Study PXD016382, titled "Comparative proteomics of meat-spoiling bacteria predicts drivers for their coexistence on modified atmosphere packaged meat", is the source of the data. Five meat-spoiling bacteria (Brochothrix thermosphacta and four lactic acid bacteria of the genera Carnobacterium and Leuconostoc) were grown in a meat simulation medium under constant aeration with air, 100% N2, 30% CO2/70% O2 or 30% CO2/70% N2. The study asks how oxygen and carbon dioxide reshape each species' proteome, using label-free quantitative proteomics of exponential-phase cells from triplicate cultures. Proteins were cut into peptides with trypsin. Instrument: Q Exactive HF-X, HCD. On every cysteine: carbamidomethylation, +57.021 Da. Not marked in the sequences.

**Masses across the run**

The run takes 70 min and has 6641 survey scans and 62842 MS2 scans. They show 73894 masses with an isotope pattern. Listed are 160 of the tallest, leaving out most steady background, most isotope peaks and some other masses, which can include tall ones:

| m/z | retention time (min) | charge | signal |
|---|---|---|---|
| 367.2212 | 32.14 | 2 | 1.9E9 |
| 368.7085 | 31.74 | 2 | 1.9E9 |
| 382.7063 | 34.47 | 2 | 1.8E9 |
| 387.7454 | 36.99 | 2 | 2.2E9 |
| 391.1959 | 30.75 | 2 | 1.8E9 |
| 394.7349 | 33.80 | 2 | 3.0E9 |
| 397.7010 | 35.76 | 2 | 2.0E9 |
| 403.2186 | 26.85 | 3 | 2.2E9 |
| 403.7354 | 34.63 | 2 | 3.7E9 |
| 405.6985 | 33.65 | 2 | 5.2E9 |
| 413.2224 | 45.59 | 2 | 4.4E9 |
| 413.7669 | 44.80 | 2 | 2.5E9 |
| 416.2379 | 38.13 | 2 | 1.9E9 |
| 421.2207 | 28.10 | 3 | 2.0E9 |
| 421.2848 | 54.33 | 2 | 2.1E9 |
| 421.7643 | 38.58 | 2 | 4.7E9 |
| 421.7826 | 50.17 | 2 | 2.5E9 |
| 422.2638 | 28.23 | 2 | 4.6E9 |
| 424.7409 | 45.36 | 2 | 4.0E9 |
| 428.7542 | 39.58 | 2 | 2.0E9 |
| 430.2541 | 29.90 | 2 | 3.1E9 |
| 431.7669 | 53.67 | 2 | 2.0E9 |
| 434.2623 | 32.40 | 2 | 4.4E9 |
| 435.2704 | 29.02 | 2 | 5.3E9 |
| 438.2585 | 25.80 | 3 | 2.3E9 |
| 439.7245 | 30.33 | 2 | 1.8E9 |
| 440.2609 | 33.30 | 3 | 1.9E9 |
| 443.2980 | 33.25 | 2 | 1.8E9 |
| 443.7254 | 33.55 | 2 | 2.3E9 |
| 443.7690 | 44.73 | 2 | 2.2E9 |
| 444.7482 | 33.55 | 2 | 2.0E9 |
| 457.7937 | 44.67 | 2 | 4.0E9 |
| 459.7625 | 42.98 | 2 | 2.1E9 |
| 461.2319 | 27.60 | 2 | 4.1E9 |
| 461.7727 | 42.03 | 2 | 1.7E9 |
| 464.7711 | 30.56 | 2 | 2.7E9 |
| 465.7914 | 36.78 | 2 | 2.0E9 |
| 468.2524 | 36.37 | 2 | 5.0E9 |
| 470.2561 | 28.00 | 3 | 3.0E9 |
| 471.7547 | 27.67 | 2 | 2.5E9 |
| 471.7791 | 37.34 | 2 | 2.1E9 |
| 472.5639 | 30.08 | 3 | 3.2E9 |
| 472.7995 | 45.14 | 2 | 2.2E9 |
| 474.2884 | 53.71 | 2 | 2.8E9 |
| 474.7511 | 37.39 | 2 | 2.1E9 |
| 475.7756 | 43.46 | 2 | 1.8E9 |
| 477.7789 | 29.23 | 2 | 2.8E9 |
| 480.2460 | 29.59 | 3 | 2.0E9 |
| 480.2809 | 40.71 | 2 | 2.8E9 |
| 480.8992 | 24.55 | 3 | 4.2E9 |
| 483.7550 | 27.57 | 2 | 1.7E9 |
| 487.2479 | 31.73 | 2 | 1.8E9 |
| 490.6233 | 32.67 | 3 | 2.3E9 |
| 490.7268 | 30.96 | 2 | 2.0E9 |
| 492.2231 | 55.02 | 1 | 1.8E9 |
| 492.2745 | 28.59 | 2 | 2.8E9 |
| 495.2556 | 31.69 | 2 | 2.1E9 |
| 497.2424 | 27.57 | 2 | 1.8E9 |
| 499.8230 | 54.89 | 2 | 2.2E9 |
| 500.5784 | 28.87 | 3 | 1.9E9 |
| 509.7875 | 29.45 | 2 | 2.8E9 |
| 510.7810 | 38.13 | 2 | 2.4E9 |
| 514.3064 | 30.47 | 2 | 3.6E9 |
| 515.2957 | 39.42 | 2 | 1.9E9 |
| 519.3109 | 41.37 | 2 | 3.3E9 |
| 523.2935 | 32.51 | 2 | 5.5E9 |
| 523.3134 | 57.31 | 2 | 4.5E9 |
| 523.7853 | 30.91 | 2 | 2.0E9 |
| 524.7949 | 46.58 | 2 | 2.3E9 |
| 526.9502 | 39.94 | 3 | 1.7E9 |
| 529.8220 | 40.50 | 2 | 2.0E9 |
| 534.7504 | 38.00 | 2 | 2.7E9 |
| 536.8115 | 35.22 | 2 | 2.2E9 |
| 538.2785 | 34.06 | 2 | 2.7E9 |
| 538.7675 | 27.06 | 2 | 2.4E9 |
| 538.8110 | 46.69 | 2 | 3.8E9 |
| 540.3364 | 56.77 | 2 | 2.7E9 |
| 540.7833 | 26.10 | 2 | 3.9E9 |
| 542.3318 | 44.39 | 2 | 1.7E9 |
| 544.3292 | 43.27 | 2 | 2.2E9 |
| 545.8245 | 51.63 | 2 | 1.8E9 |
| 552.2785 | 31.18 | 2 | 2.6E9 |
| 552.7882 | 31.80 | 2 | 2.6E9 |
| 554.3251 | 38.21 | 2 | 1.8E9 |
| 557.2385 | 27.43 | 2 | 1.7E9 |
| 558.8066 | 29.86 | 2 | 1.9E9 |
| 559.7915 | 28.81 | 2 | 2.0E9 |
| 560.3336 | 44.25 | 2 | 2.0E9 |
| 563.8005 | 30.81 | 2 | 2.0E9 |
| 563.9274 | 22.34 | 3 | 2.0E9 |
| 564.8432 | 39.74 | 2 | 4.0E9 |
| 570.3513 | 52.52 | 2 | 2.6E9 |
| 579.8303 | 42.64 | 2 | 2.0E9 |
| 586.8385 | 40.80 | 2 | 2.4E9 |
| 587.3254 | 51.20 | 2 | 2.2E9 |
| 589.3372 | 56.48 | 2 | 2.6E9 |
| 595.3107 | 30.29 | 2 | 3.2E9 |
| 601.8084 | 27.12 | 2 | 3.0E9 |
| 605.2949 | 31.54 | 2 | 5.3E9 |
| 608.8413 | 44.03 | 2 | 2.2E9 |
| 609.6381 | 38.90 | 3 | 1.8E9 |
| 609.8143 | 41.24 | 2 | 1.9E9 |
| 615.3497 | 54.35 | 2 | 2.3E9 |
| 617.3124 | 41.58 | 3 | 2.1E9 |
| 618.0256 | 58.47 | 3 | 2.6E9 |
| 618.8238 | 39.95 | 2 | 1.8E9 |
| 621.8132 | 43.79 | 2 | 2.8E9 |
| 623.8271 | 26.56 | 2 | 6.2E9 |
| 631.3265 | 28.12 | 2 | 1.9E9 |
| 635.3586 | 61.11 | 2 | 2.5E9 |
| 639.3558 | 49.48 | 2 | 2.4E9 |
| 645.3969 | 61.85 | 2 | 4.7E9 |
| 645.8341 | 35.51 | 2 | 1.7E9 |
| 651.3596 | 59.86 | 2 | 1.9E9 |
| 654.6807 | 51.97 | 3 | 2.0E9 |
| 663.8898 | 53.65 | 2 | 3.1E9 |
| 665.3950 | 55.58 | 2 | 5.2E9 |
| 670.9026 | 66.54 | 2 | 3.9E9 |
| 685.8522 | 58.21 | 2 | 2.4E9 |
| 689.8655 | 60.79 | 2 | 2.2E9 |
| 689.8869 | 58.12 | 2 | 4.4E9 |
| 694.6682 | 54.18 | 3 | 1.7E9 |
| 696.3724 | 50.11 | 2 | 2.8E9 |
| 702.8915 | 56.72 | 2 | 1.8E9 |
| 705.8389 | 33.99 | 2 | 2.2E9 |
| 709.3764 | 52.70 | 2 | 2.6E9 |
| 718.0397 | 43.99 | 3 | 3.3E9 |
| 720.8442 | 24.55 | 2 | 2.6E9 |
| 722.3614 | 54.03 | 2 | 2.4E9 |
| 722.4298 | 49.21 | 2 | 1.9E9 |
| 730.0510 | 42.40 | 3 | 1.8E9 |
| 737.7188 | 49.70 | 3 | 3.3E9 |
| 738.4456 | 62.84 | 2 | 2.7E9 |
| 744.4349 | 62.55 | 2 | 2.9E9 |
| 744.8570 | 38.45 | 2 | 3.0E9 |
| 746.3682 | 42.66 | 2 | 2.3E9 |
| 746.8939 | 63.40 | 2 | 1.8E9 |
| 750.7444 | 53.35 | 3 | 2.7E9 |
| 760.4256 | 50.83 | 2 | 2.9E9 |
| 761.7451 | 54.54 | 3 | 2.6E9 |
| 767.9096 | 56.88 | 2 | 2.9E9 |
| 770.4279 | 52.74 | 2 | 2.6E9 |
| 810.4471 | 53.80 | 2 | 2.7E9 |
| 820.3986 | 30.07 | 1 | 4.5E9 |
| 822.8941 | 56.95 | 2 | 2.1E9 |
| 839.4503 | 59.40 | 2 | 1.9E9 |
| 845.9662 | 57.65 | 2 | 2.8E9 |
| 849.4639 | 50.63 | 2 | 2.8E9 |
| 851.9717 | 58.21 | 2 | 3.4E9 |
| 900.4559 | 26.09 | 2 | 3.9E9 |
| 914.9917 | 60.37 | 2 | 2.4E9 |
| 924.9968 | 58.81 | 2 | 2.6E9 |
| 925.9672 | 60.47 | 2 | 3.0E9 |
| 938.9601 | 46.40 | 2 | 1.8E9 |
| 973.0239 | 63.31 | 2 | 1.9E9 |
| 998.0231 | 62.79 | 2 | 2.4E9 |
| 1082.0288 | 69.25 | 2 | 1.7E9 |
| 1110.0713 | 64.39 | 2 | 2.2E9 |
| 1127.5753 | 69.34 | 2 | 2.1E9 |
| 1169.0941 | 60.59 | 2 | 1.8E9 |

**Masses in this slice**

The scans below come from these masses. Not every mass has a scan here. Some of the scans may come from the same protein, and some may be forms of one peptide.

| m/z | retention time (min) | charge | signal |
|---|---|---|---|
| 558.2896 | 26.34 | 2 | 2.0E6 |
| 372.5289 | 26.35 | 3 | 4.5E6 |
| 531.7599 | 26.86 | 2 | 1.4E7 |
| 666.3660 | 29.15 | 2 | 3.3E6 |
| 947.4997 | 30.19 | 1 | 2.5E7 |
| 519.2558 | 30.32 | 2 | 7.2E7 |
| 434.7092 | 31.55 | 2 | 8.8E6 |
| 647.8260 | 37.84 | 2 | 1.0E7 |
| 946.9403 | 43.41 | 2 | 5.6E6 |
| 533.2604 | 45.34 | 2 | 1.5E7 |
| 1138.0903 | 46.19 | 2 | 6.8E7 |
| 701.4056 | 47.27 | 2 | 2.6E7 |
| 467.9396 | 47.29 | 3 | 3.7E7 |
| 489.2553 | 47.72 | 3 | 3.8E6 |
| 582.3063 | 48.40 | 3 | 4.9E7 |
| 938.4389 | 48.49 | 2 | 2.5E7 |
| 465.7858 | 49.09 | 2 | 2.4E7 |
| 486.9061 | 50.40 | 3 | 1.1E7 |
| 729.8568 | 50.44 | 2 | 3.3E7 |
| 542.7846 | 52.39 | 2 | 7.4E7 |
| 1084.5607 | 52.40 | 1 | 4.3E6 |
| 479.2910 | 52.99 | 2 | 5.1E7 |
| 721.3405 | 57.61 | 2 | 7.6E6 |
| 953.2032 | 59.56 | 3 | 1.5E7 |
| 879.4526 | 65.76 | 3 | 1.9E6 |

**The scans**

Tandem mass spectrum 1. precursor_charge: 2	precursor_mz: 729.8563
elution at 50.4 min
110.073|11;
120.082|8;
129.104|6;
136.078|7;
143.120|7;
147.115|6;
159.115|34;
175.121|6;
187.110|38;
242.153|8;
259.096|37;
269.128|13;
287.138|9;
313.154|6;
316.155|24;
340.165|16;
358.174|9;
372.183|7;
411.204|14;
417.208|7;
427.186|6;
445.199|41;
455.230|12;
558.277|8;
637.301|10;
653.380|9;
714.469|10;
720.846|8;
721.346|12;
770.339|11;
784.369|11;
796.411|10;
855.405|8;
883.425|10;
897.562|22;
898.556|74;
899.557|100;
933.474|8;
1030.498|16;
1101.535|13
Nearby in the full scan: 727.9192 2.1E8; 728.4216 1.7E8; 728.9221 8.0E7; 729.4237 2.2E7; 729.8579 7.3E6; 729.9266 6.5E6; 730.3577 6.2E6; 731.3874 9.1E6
Putative IDs: {"QSFYHFLMTER": "very likely, 90%"}
Matched peaks:
ion	m/z
prec-NH3²⁺	721.35
H immonium	110.07
y6	796.41
y2-NH3	287.14
F immonium	120.08
y7	933.47
prec-H2O²⁺	720.85
Y immonium	136.08
y1	175.12

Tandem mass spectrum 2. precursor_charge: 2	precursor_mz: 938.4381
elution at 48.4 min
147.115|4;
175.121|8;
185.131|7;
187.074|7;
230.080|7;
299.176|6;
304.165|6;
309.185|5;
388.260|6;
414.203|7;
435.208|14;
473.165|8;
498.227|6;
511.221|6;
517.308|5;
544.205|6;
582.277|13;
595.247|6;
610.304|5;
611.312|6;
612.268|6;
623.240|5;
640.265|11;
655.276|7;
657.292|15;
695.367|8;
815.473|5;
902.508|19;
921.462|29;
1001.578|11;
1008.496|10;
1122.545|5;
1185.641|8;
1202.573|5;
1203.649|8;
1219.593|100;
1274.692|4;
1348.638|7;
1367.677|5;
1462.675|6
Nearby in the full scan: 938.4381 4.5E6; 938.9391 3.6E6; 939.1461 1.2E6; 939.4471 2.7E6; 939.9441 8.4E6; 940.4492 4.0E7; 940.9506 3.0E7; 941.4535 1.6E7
Putative IDs: {"LANDNEPNSPELFMER": "very likely, 90%"}
Matched peaks:
ion	m/z
y10	1219.59
y7	921.46
b6	657.29
y3	435.21
y4	582.28
b6-NH3	640.27
y8	1008.50
y1	175.12
y5	695.37
int(NDNE)	473.17
b2	185.13
y11	1348.64
int(ND)	230.08
b4	414.20
b5-NH3	511.22
y2	304.17
y12	1462.68
b3	299.18
y9	1122.55
y10-NH3	1202.57
y10²⁺	610.30

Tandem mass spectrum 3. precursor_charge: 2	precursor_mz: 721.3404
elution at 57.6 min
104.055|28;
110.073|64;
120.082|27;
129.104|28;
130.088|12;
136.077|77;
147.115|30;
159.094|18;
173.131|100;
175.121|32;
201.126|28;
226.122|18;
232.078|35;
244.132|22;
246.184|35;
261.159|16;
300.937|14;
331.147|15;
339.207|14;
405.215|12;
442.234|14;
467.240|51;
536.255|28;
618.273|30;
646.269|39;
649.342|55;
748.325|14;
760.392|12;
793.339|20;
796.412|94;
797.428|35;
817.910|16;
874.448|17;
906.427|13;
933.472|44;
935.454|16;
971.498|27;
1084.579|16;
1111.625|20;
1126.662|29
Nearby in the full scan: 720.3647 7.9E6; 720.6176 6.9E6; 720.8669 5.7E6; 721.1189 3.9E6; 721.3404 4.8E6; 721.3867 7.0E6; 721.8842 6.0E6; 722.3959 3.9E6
Compared with scan 1, this peptide measures about 17.03 Da lighter. Shared peaks include that scan's y1, y6 and y7.
Putative IDs: {"(-17.03)-QSFYHFLMTER": "near certain, 99%"}
Matched peaks:
ion	m/z
y6	796.41
Y immonium	136.08
H immonium	110.07
y5	649.34
y7²⁺	467.24
y7	933.47
b5	646.27
y1	175.12
a5	618.27
M immonium	104.06
y4	536.26
F immonium	120.08
b6	793.34
b7	906.43
y3	405.22

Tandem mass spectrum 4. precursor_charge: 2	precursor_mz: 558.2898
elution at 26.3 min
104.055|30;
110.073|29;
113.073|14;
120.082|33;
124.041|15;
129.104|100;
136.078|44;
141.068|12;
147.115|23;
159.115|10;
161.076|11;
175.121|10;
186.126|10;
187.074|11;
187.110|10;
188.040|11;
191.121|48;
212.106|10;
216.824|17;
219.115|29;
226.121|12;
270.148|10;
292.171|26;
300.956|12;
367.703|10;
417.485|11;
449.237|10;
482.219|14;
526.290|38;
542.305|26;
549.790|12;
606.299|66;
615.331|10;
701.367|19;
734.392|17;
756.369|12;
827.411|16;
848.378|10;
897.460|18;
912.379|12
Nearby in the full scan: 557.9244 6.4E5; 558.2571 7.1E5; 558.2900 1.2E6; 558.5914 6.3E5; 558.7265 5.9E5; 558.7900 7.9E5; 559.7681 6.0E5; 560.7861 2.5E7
Putative IDs: {"AFYKPNM(+15.99)TK": "near certain, 98%"}
Matched peaks:
ion	m/z
y1-H2O	129.10
y5	606.30
a2	191.12
Y immonium	136.08
prec-CH4SO²⁺	526.29
F immonium	120.08
M immonium	104.06
b2	219.12
y1	147.12
y7	897.46
y6	734.39
y6²⁺	367.70
y7²⁺	449.24

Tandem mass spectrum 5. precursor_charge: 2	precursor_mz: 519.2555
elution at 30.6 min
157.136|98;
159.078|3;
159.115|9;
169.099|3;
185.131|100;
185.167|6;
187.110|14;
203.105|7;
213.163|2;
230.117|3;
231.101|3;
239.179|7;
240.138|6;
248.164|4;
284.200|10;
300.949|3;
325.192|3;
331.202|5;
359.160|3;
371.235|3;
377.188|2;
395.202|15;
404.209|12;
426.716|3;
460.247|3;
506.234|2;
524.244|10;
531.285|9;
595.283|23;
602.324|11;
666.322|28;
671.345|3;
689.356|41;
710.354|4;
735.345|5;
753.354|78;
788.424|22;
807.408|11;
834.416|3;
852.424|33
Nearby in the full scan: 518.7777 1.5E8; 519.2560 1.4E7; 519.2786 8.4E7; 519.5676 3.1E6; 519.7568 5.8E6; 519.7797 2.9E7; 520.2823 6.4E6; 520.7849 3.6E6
Putative IDs: {"TEPGTFTER": "very likely, 85%", "none of these": "long shot, 15%"}
Matched peaks:
ion	m/z
y7-H2O²⁺	395.20
y7²⁺	404.21
y7	807.41
a2	203.11
y6	710.35
b2	231.10

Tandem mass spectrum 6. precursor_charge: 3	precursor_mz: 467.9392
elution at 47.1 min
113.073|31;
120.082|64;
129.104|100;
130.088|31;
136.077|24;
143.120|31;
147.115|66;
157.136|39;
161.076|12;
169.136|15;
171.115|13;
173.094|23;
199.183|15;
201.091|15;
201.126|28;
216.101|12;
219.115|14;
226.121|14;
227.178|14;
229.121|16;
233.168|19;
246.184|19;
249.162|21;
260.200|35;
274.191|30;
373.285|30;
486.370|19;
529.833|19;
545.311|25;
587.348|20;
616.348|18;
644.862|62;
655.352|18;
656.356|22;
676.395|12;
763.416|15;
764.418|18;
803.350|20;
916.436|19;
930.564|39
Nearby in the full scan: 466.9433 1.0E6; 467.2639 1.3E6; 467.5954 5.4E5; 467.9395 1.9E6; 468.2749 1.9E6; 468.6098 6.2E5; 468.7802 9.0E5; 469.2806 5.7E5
Putative IDs: {"IDDKSEDIILLK": "near certain, 99%"}
Matched peaks:
ion	m/z
y1-H2O	129.10
y1	147.12
y11²⁺	644.86
y8	930.56
y2	260.20
y1-NH3	130.09
y3	373.29
a2	201.13
b7	803.35
y10²⁺	587.35
y9²⁺	529.83
y4	486.37
b8	916.44
b2	229.12

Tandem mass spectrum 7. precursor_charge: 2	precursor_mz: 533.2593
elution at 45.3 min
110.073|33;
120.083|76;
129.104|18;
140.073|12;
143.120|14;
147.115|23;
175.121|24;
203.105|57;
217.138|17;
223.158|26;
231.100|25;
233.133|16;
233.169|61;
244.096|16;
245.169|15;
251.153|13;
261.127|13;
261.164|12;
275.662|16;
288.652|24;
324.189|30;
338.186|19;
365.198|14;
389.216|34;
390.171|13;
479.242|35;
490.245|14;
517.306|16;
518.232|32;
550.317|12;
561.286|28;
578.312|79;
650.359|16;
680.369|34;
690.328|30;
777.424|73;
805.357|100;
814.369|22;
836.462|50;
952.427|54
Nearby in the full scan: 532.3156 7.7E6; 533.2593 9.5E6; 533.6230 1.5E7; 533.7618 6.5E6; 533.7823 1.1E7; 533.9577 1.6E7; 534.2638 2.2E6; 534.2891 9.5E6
Putative IDs: {"IFDEAWER": "near certain, 99%"}
Matched peaks:
ion	m/z
y6	805.36
F immonium	120.08
a2	233.17
y7	952.43
y5	690.33
y4	561.29
y1	175.12
y3	490.25
b2	261.16
Probable co-eluting peptide: NIHNVPFPYEQIK (3+), giving y1 147.12, b3 365.20, b4 479.24, y4 517.31, b5 578.31, y5 680.37, y6 777.42

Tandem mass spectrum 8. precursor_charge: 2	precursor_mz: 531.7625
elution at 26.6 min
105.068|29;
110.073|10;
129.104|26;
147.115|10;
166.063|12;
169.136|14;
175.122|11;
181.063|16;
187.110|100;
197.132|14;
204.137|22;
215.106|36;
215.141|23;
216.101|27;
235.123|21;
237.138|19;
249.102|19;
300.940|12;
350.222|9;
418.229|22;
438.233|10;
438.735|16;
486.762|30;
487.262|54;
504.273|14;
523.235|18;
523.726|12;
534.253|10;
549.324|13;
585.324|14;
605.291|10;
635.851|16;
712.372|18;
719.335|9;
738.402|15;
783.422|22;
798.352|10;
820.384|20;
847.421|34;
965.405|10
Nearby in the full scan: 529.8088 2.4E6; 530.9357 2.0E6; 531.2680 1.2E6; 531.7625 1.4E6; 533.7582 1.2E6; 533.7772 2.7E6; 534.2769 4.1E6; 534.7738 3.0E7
Putative IDs: {"EITNANMNR": "very likely, 90%"}
Matched peaks:
ion	m/z
a2	215.14
y7	820.38
y1	175.12
y5	605.29
y4	534.25
y6	719.34

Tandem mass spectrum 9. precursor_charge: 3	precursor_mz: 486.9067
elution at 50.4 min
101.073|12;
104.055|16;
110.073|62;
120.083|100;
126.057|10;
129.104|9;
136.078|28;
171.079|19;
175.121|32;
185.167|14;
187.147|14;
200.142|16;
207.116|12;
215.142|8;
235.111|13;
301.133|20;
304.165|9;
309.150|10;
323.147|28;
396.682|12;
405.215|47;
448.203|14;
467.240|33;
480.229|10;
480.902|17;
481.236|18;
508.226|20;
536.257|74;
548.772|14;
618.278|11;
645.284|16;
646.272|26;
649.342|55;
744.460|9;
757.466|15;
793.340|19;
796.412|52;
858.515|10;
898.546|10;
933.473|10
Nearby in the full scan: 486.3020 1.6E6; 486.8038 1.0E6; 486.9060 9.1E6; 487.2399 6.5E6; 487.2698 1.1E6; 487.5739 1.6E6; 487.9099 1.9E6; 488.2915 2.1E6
The same neutral mass as scan 1, in a different charge state and at about the same time. The peaks in common include scan 1's y1, y6 and y7.
Putative IDs: {"QSFYHFLMTER": "near certain, 99%"}
Matched peaks:
ion	m/z
F immonium	120.08
y4	536.26
H immonium	110.07
y5	649.34
y6	796.41
y3	405.22
y7²⁺	467.24
y1	175.12
b5-H2O²⁺	323.15
Y immonium	136.08
b5-NH3	646.27
b4-H2O	508.23
int(YH)	301.13
b6-NH3	793.34
prec-H2O³⁺ 13C	481.24
prec-H2O³⁺	480.90
b5-H2O	645.28
M immonium	104.06
int(FYH)	448.20
y8²⁺	548.77
int(SF)	235.11
b6-H2O²⁺	396.68
a1	101.07
int(SF-CO)	207.12
y7	933.47
y2	304.17

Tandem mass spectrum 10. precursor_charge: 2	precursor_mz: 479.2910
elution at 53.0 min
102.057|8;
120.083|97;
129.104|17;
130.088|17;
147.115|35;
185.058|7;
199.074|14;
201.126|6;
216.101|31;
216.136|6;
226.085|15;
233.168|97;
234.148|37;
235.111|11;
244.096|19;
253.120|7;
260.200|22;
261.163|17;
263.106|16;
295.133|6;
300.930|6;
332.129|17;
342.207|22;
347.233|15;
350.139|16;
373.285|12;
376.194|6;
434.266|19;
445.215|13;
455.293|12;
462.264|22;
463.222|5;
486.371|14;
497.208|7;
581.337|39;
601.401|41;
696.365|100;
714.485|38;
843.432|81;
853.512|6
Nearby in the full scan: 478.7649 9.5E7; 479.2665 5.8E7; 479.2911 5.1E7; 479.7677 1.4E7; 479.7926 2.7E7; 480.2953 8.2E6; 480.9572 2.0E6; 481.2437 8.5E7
Putative IDs: {"NEDIILLK": "very likely, 85%", "none of these": "long shot, 15%"}
Matched peaks:
ion	m/z
y6	714.49
y1	147.12
a2	216.10
y2	260.20
int(DII)	342.21
b2	244.10
y1-NH3	130.09
y1-H2O	129.10
b2-H2O	226.09
y4	486.37
int(DIIL)	455.29
y3	373.29
E immonium	102.06

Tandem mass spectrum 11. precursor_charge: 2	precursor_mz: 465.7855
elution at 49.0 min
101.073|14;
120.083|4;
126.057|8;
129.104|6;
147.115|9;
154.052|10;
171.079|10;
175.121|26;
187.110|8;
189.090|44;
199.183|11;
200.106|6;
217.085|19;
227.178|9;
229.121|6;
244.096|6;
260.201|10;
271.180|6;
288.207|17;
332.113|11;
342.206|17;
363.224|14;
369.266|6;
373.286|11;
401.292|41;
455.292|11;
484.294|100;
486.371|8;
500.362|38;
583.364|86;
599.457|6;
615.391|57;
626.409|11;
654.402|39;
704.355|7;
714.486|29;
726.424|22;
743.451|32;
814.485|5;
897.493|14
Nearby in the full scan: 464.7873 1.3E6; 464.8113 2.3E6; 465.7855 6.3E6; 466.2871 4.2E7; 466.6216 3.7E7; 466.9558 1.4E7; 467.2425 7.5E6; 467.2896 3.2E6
Against scan 6, this peptide measures about 471.24 Da lighter. The peaks in common include that scan's y1, y2, y3 and y4. Shifted by that mass: scan 6's b7 to 332.11 (b3 here).
Putative IDs: {"SEDIILLK": "near certain, 99%"}
Matched peaks:
ion	m/z
a2	189.09
y6	714.49
b2	217.09
b3	332.11
y3	373.29
y2	260.20
y1	147.12
y4	486.37
y1-H2O	129.10
y5	599.46

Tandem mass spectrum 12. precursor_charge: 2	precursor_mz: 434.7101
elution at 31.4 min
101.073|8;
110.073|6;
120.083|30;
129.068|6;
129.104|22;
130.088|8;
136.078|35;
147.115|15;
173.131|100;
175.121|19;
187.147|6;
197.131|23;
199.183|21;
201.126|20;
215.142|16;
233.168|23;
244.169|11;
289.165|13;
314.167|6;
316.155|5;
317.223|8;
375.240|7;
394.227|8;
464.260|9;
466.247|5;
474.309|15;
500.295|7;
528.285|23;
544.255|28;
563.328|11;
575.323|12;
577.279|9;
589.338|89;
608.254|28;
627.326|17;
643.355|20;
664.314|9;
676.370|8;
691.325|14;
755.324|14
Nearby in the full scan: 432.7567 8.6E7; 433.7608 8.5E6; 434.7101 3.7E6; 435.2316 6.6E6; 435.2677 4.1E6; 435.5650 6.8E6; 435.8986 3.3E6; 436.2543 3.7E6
Putative IDs: {"IFGM(+15.99)DNR": "near certain, 99%"}
Matched peaks:
ion	m/z
F immonium	120.08
y5	608.25
a2	233.17
y1	175.12
y6	755.32
y2	289.17

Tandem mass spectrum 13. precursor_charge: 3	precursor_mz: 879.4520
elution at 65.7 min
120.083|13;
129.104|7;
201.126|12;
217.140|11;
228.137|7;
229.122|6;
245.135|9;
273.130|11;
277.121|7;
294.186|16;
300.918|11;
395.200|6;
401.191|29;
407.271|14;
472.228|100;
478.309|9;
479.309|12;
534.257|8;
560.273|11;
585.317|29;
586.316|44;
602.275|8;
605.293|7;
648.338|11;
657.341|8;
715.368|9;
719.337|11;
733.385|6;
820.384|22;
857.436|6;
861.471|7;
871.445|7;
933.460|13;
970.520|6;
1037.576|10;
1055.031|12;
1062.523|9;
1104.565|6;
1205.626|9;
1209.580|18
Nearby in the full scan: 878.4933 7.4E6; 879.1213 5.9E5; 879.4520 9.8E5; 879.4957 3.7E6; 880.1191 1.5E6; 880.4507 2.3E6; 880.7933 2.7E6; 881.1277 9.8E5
Putative IDs: {"KEEIVEEINQTIFEITNANMNR at M+1": "very likely, 90%"}
Matched peaks:
ion	m/z
y7	820.38
y10	1209.58
y8	933.46
F immonium	120.08
y6	719.34
b11-H2O²⁺	648.34
y9	1062.52
y4	534.26
b11²⁺	657.34
y5	605.29
b8	970.52
b7	857.44

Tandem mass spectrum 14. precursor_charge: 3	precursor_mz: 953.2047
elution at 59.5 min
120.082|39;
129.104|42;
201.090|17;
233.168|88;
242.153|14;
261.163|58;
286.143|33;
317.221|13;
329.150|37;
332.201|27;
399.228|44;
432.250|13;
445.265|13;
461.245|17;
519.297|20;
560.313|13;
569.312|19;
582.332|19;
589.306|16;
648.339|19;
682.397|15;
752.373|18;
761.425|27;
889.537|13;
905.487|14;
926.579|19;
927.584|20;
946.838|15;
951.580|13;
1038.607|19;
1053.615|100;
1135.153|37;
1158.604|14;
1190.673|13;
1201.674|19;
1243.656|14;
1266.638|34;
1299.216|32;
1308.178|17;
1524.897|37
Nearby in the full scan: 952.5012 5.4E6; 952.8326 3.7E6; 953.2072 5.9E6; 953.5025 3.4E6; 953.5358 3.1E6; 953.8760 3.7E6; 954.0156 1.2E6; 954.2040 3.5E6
Putative IDs: {"FIAEQYPEINKPLLYSGVILHDLGK": "near certain, 99%"}
Matched peaks:
ion	m/z
y19²⁺	1053.62
a2	233.17
b2	261.16
y1-H2O	129.10
F immonium	120.08
y20²⁺	1135.15
y14	1524.90
int(AEQ)	329.15
int(DLG)	286.14
y23²⁺	1299.22
b3	332.20
y10	1038.61
int(PEINK)	582.33
y11	1201.67
y5	569.31
b6	752.37
int(AE)	201.09
b4	461.25
b5	589.31
y6	682.40
y21-NH3²⁺	1190.67
y9	951.58
y4	432.25
y3	317.22
Probable co-eluting peptide: AAVEGLFGRPDFITFDTEKLEGSLSR (3+), giving b3 242.15, y5 519.30, y6 648.34, y7 761.43

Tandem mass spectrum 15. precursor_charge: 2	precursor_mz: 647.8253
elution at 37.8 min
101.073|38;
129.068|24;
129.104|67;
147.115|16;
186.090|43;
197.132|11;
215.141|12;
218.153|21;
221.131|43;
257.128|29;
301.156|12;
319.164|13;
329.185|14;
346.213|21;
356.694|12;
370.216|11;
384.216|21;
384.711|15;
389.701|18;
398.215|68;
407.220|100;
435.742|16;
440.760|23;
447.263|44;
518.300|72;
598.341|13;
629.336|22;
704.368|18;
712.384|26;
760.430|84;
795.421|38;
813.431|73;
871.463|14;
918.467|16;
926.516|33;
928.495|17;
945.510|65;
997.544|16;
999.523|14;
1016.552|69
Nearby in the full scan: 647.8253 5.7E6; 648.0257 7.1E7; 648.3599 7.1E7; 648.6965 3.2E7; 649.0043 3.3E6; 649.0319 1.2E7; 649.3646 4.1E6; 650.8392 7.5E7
Putative IDs: {"TFQDVSGQIDGK": "toss-up, 45%", "none of these": "toss-up, 55%"}
Matched peaks:
ion	m/z
a2	221.13
y7	704.37
y1	147.12
y9	918.47
y3	319.16
y3-H2O	301.16

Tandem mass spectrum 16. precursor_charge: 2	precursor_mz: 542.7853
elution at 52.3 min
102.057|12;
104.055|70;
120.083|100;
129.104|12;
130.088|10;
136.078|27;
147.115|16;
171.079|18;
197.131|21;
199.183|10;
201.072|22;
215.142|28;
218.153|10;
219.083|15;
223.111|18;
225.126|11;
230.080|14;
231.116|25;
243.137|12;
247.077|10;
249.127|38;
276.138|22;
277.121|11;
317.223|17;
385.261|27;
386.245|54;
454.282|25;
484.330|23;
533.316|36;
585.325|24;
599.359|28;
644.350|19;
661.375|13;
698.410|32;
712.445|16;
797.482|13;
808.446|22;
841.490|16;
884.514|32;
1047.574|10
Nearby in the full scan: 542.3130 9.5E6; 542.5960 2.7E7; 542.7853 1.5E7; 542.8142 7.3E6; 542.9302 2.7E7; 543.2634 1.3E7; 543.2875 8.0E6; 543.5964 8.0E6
Putative IDs: {"EFFQFPAAK": "near certain, 99%"}
Matched peaks:
ion	m/z
F immonium	120.08
y4	386.25
a2	249.13
y5	533.32
y7	808.45
y6-NH3	644.35
y1	147.12
y6	661.38
y1-H2O	129.10
a1	102.06
b2	277.12
y2	218.15
y1-NH3	130.09
Probable co-eluting peptide: ELEIDVPLR (2+), giving b2 243.14, y3 385.26, y4 484.33, y5 599.36, y6 712.45, y7 841.49

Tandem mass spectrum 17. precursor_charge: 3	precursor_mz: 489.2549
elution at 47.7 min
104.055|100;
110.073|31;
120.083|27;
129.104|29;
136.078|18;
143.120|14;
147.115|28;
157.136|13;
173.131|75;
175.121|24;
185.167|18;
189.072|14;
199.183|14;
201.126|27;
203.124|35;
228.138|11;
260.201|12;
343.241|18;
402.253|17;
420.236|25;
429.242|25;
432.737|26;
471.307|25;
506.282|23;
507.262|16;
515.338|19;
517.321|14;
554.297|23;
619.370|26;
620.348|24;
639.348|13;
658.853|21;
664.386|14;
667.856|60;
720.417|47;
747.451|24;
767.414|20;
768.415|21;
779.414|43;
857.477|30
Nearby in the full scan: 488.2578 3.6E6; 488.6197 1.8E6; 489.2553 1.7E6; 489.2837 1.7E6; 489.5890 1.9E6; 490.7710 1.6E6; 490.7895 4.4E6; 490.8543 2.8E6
Putative IDs: {"MGGLSYHTISMLR": "near certain, 99%"}
Matched peaks:
ion	m/z
M immonium	104.06
int(LS-CO)	173.13
y12²⁺	667.86
y6	720.42
H immonium	110.07
y7	857.48
int(LS)	201.13
y5	619.37
y7²⁺	429.24
y7-H2O²⁺	420.24
y1	175.12
y4	506.28
y9²⁺	554.30
y12-H2O²⁺	658.85
Y immonium	136.08
b2	189.07
y11²⁺	639.35
int(GGL)	228.14

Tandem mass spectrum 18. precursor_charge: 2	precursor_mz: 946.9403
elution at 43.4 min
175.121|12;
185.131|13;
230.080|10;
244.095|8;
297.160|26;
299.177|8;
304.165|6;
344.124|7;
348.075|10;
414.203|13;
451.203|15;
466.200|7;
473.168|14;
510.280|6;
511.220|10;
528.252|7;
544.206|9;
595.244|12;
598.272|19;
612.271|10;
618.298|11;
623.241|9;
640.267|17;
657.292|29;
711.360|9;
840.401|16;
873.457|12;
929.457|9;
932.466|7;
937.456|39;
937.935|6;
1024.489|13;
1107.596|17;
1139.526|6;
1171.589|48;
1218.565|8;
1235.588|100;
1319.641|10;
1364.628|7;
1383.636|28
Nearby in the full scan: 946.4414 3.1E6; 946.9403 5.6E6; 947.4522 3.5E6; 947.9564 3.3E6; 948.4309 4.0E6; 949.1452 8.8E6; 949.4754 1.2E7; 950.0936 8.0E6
Putative IDs: {"LANDNEPNSPELFM(+15.99)ER at M+1": "near certain, 99%"}
Matched peaks:
ion	m/z
y10	1235.59
y10-CH4SO	1171.59
y7	937.46
b6	657.29
y4	598.27
b6-NH3	640.27
y6	840.40
y3	451.20
int(NDNE)	473.17
b4	414.20
b2	185.13
y8	1024.49
y1	175.12
y7-CH4SO	873.46
y10²⁺	618.30
int(ND)	230.08
b5-NH3	511.22
y5	711.36
b3	299.18
int(NE)	244.10
y10-NH3	1218.57
y11	1364.63
b5	528.25
int(NDN)	344.12
y2	304.17
prec-NH3²⁺	937.94

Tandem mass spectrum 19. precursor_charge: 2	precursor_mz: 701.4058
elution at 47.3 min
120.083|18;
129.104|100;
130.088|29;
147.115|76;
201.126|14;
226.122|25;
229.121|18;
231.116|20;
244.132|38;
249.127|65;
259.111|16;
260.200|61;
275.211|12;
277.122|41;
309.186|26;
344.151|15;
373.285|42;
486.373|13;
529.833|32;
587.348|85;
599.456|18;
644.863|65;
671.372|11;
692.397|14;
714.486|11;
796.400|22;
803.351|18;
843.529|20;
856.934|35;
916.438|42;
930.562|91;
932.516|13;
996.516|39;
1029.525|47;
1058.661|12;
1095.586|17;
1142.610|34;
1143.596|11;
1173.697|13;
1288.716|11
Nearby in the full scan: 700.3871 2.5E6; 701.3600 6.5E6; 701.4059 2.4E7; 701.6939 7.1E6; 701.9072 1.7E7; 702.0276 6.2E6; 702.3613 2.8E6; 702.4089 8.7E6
Same neutral mass as scan 6, in a different charge state and at about the same time. The peaks in common include that scan's y1, y2, y3, y4, y8, y9²⁺, y10²⁺ and y11²⁺.
Putative IDs: {"IDDKSEDIILLK": "near certain, 99%"}
Matched peaks:
ion	m/z
y1-H2O	129.10
y8	930.56
y10²⁺	587.35
y1	147.12
y11²⁺	644.86
y2	260.20
b9	1029.53
b8	916.44
y3	373.29
int(DK)	244.13
b10	1142.61
y9²⁺	529.83
y1-NH3	130.09
y7	843.53
b7	803.35
b2	229.12
y5	599.46
b3	344.15
prec-H2O²⁺	692.40
a2	201.13
y10	1173.70
y4	486.37
y9	1058.66
y6	714.49
y11	1288.72

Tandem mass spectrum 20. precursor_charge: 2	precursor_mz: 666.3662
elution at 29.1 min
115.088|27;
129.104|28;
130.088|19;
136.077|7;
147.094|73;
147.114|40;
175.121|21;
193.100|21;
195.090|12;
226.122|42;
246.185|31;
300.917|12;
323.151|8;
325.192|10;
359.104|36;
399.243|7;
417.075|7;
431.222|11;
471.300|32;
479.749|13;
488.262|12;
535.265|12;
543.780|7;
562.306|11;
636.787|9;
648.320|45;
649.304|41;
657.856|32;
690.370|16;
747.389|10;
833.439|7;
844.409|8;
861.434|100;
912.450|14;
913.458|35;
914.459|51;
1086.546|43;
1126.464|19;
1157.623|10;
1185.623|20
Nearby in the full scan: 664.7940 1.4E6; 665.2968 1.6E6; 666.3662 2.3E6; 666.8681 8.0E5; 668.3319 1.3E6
Putative IDs: {"RELYQGNPQVK": "near certain, 99%"}
Matched peaks:
ion	m/z
b7	861.43
b9	1086.55
int(PQ)	226.12
y1	147.11
y4	471.30
prec-NH3²⁺	657.86
y2	246.19
y1-H2O	129.10
b10	1185.62
y1-NH3	130.09
b5	690.37
b8²⁺	479.75
b9-NH3²⁺	535.27
b7²⁺	431.22
b4	562.31
y10-H2O	1157.62
b6	747.39
int(PQV)	325.19
b7-NH3	844.41
b9²⁺	543.78
a7	833.44
Y immonium	136.08
b3	399.24

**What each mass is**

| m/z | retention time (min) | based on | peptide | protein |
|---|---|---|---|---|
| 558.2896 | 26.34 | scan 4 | AFYKPNM(+15.99)TK | HD domain-containing protein (A0AAW9JWT6) |
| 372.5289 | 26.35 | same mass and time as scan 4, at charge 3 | AFYKPNM(+15.99)TK | HD domain-containing protein (A0AAW9JWT6) |
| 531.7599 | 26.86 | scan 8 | EITNANMNR | HD domain-containing protein (A0AAW9JWT6) |
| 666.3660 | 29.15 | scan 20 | RELYQGNPQVK | HD domain-containing protein (A0AAW9JWT6) |
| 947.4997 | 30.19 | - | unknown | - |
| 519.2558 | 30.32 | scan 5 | TEPGTFTER | HD domain-containing protein (A0AAW9JWT6) |
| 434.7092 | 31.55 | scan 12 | IFGM(+15.99)DNR | HD domain-containing protein (A0AAW9JWT6) |
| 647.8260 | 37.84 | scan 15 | TFQDVSGQIDGK (only a guess) | HD domain-containing protein (A0AAW9JWT6), if the peptide is right |
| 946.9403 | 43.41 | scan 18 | LANDNEPNSPELFM(+15.99)ER at M+1 | HD domain-containing protein (A0AAW9JWT6) |
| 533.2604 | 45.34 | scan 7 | IFDEAWER | UPF0346 protein RAK27_17825 (A0AAW9JY04) |
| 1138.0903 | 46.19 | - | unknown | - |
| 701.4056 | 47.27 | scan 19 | IDDKSEDIILLK | HD domain-containing protein (A0AAW9JWT6) |
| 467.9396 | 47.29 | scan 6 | IDDKSEDIILLK | HD domain-containing protein (A0AAW9JWT6) |
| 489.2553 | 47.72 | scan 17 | MGGLSYHTISMLR | HD domain-containing protein (A0AAW9JWT6) |
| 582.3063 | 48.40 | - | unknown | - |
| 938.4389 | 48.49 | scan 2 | LANDNEPNSPELFMER | HD domain-containing protein (A0AAW9JWT6) |
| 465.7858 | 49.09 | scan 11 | SEDIILLK | HD domain-containing protein (A0AAW9JWT6) |
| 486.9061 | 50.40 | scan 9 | QSFYHFLMTER | UPF0346 protein RAK27_17825 (A0AAW9JY04) |
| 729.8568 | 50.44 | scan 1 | QSFYHFLMTER | UPF0346 protein RAK27_17825 (A0AAW9JY04) |
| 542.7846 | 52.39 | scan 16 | EFFQFPAAK | HD domain-containing protein (A0AAW9JWT6) |
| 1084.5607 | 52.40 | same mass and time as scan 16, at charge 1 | EFFQFPAAK | HD domain-containing protein (A0AAW9JWT6) |
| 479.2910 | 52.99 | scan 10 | NEDIILLK | a variant or close relative of HD domain-containing protein (A0AAW9JWT6) |
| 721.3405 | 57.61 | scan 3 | (-17.03)-QSFYHFLMTER | UPF0346 protein RAK27_17825 (A0AAW9JY04) |
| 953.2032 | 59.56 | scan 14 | FIAEQYPEINKPLLYSGVILHDLGK | HD domain-containing protein (A0AAW9JWT6) |
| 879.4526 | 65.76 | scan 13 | KEEIVEEINQTIFEITNANMNR at M+1 | HD domain-containing protein (A0AAW9JWT6) |

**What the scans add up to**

- Scans 1, 3, 7 and 9: 2 peptides of UPF0346 protein RAK27_17825 (RAK27_17825, A0AAW9JY04). These scans cover residues 3-13 and 60-67 of its 73 residues.
- Scans 2, 4, 5, 6, 8, 10, 11, 12, 13, 14, 16, 17, 18, 19 and 20: 13 peptides of HD domain-containing protein (RAK27_15590, A0AAW9JWT6) or of its close relatives. Scan 15 may belong here too.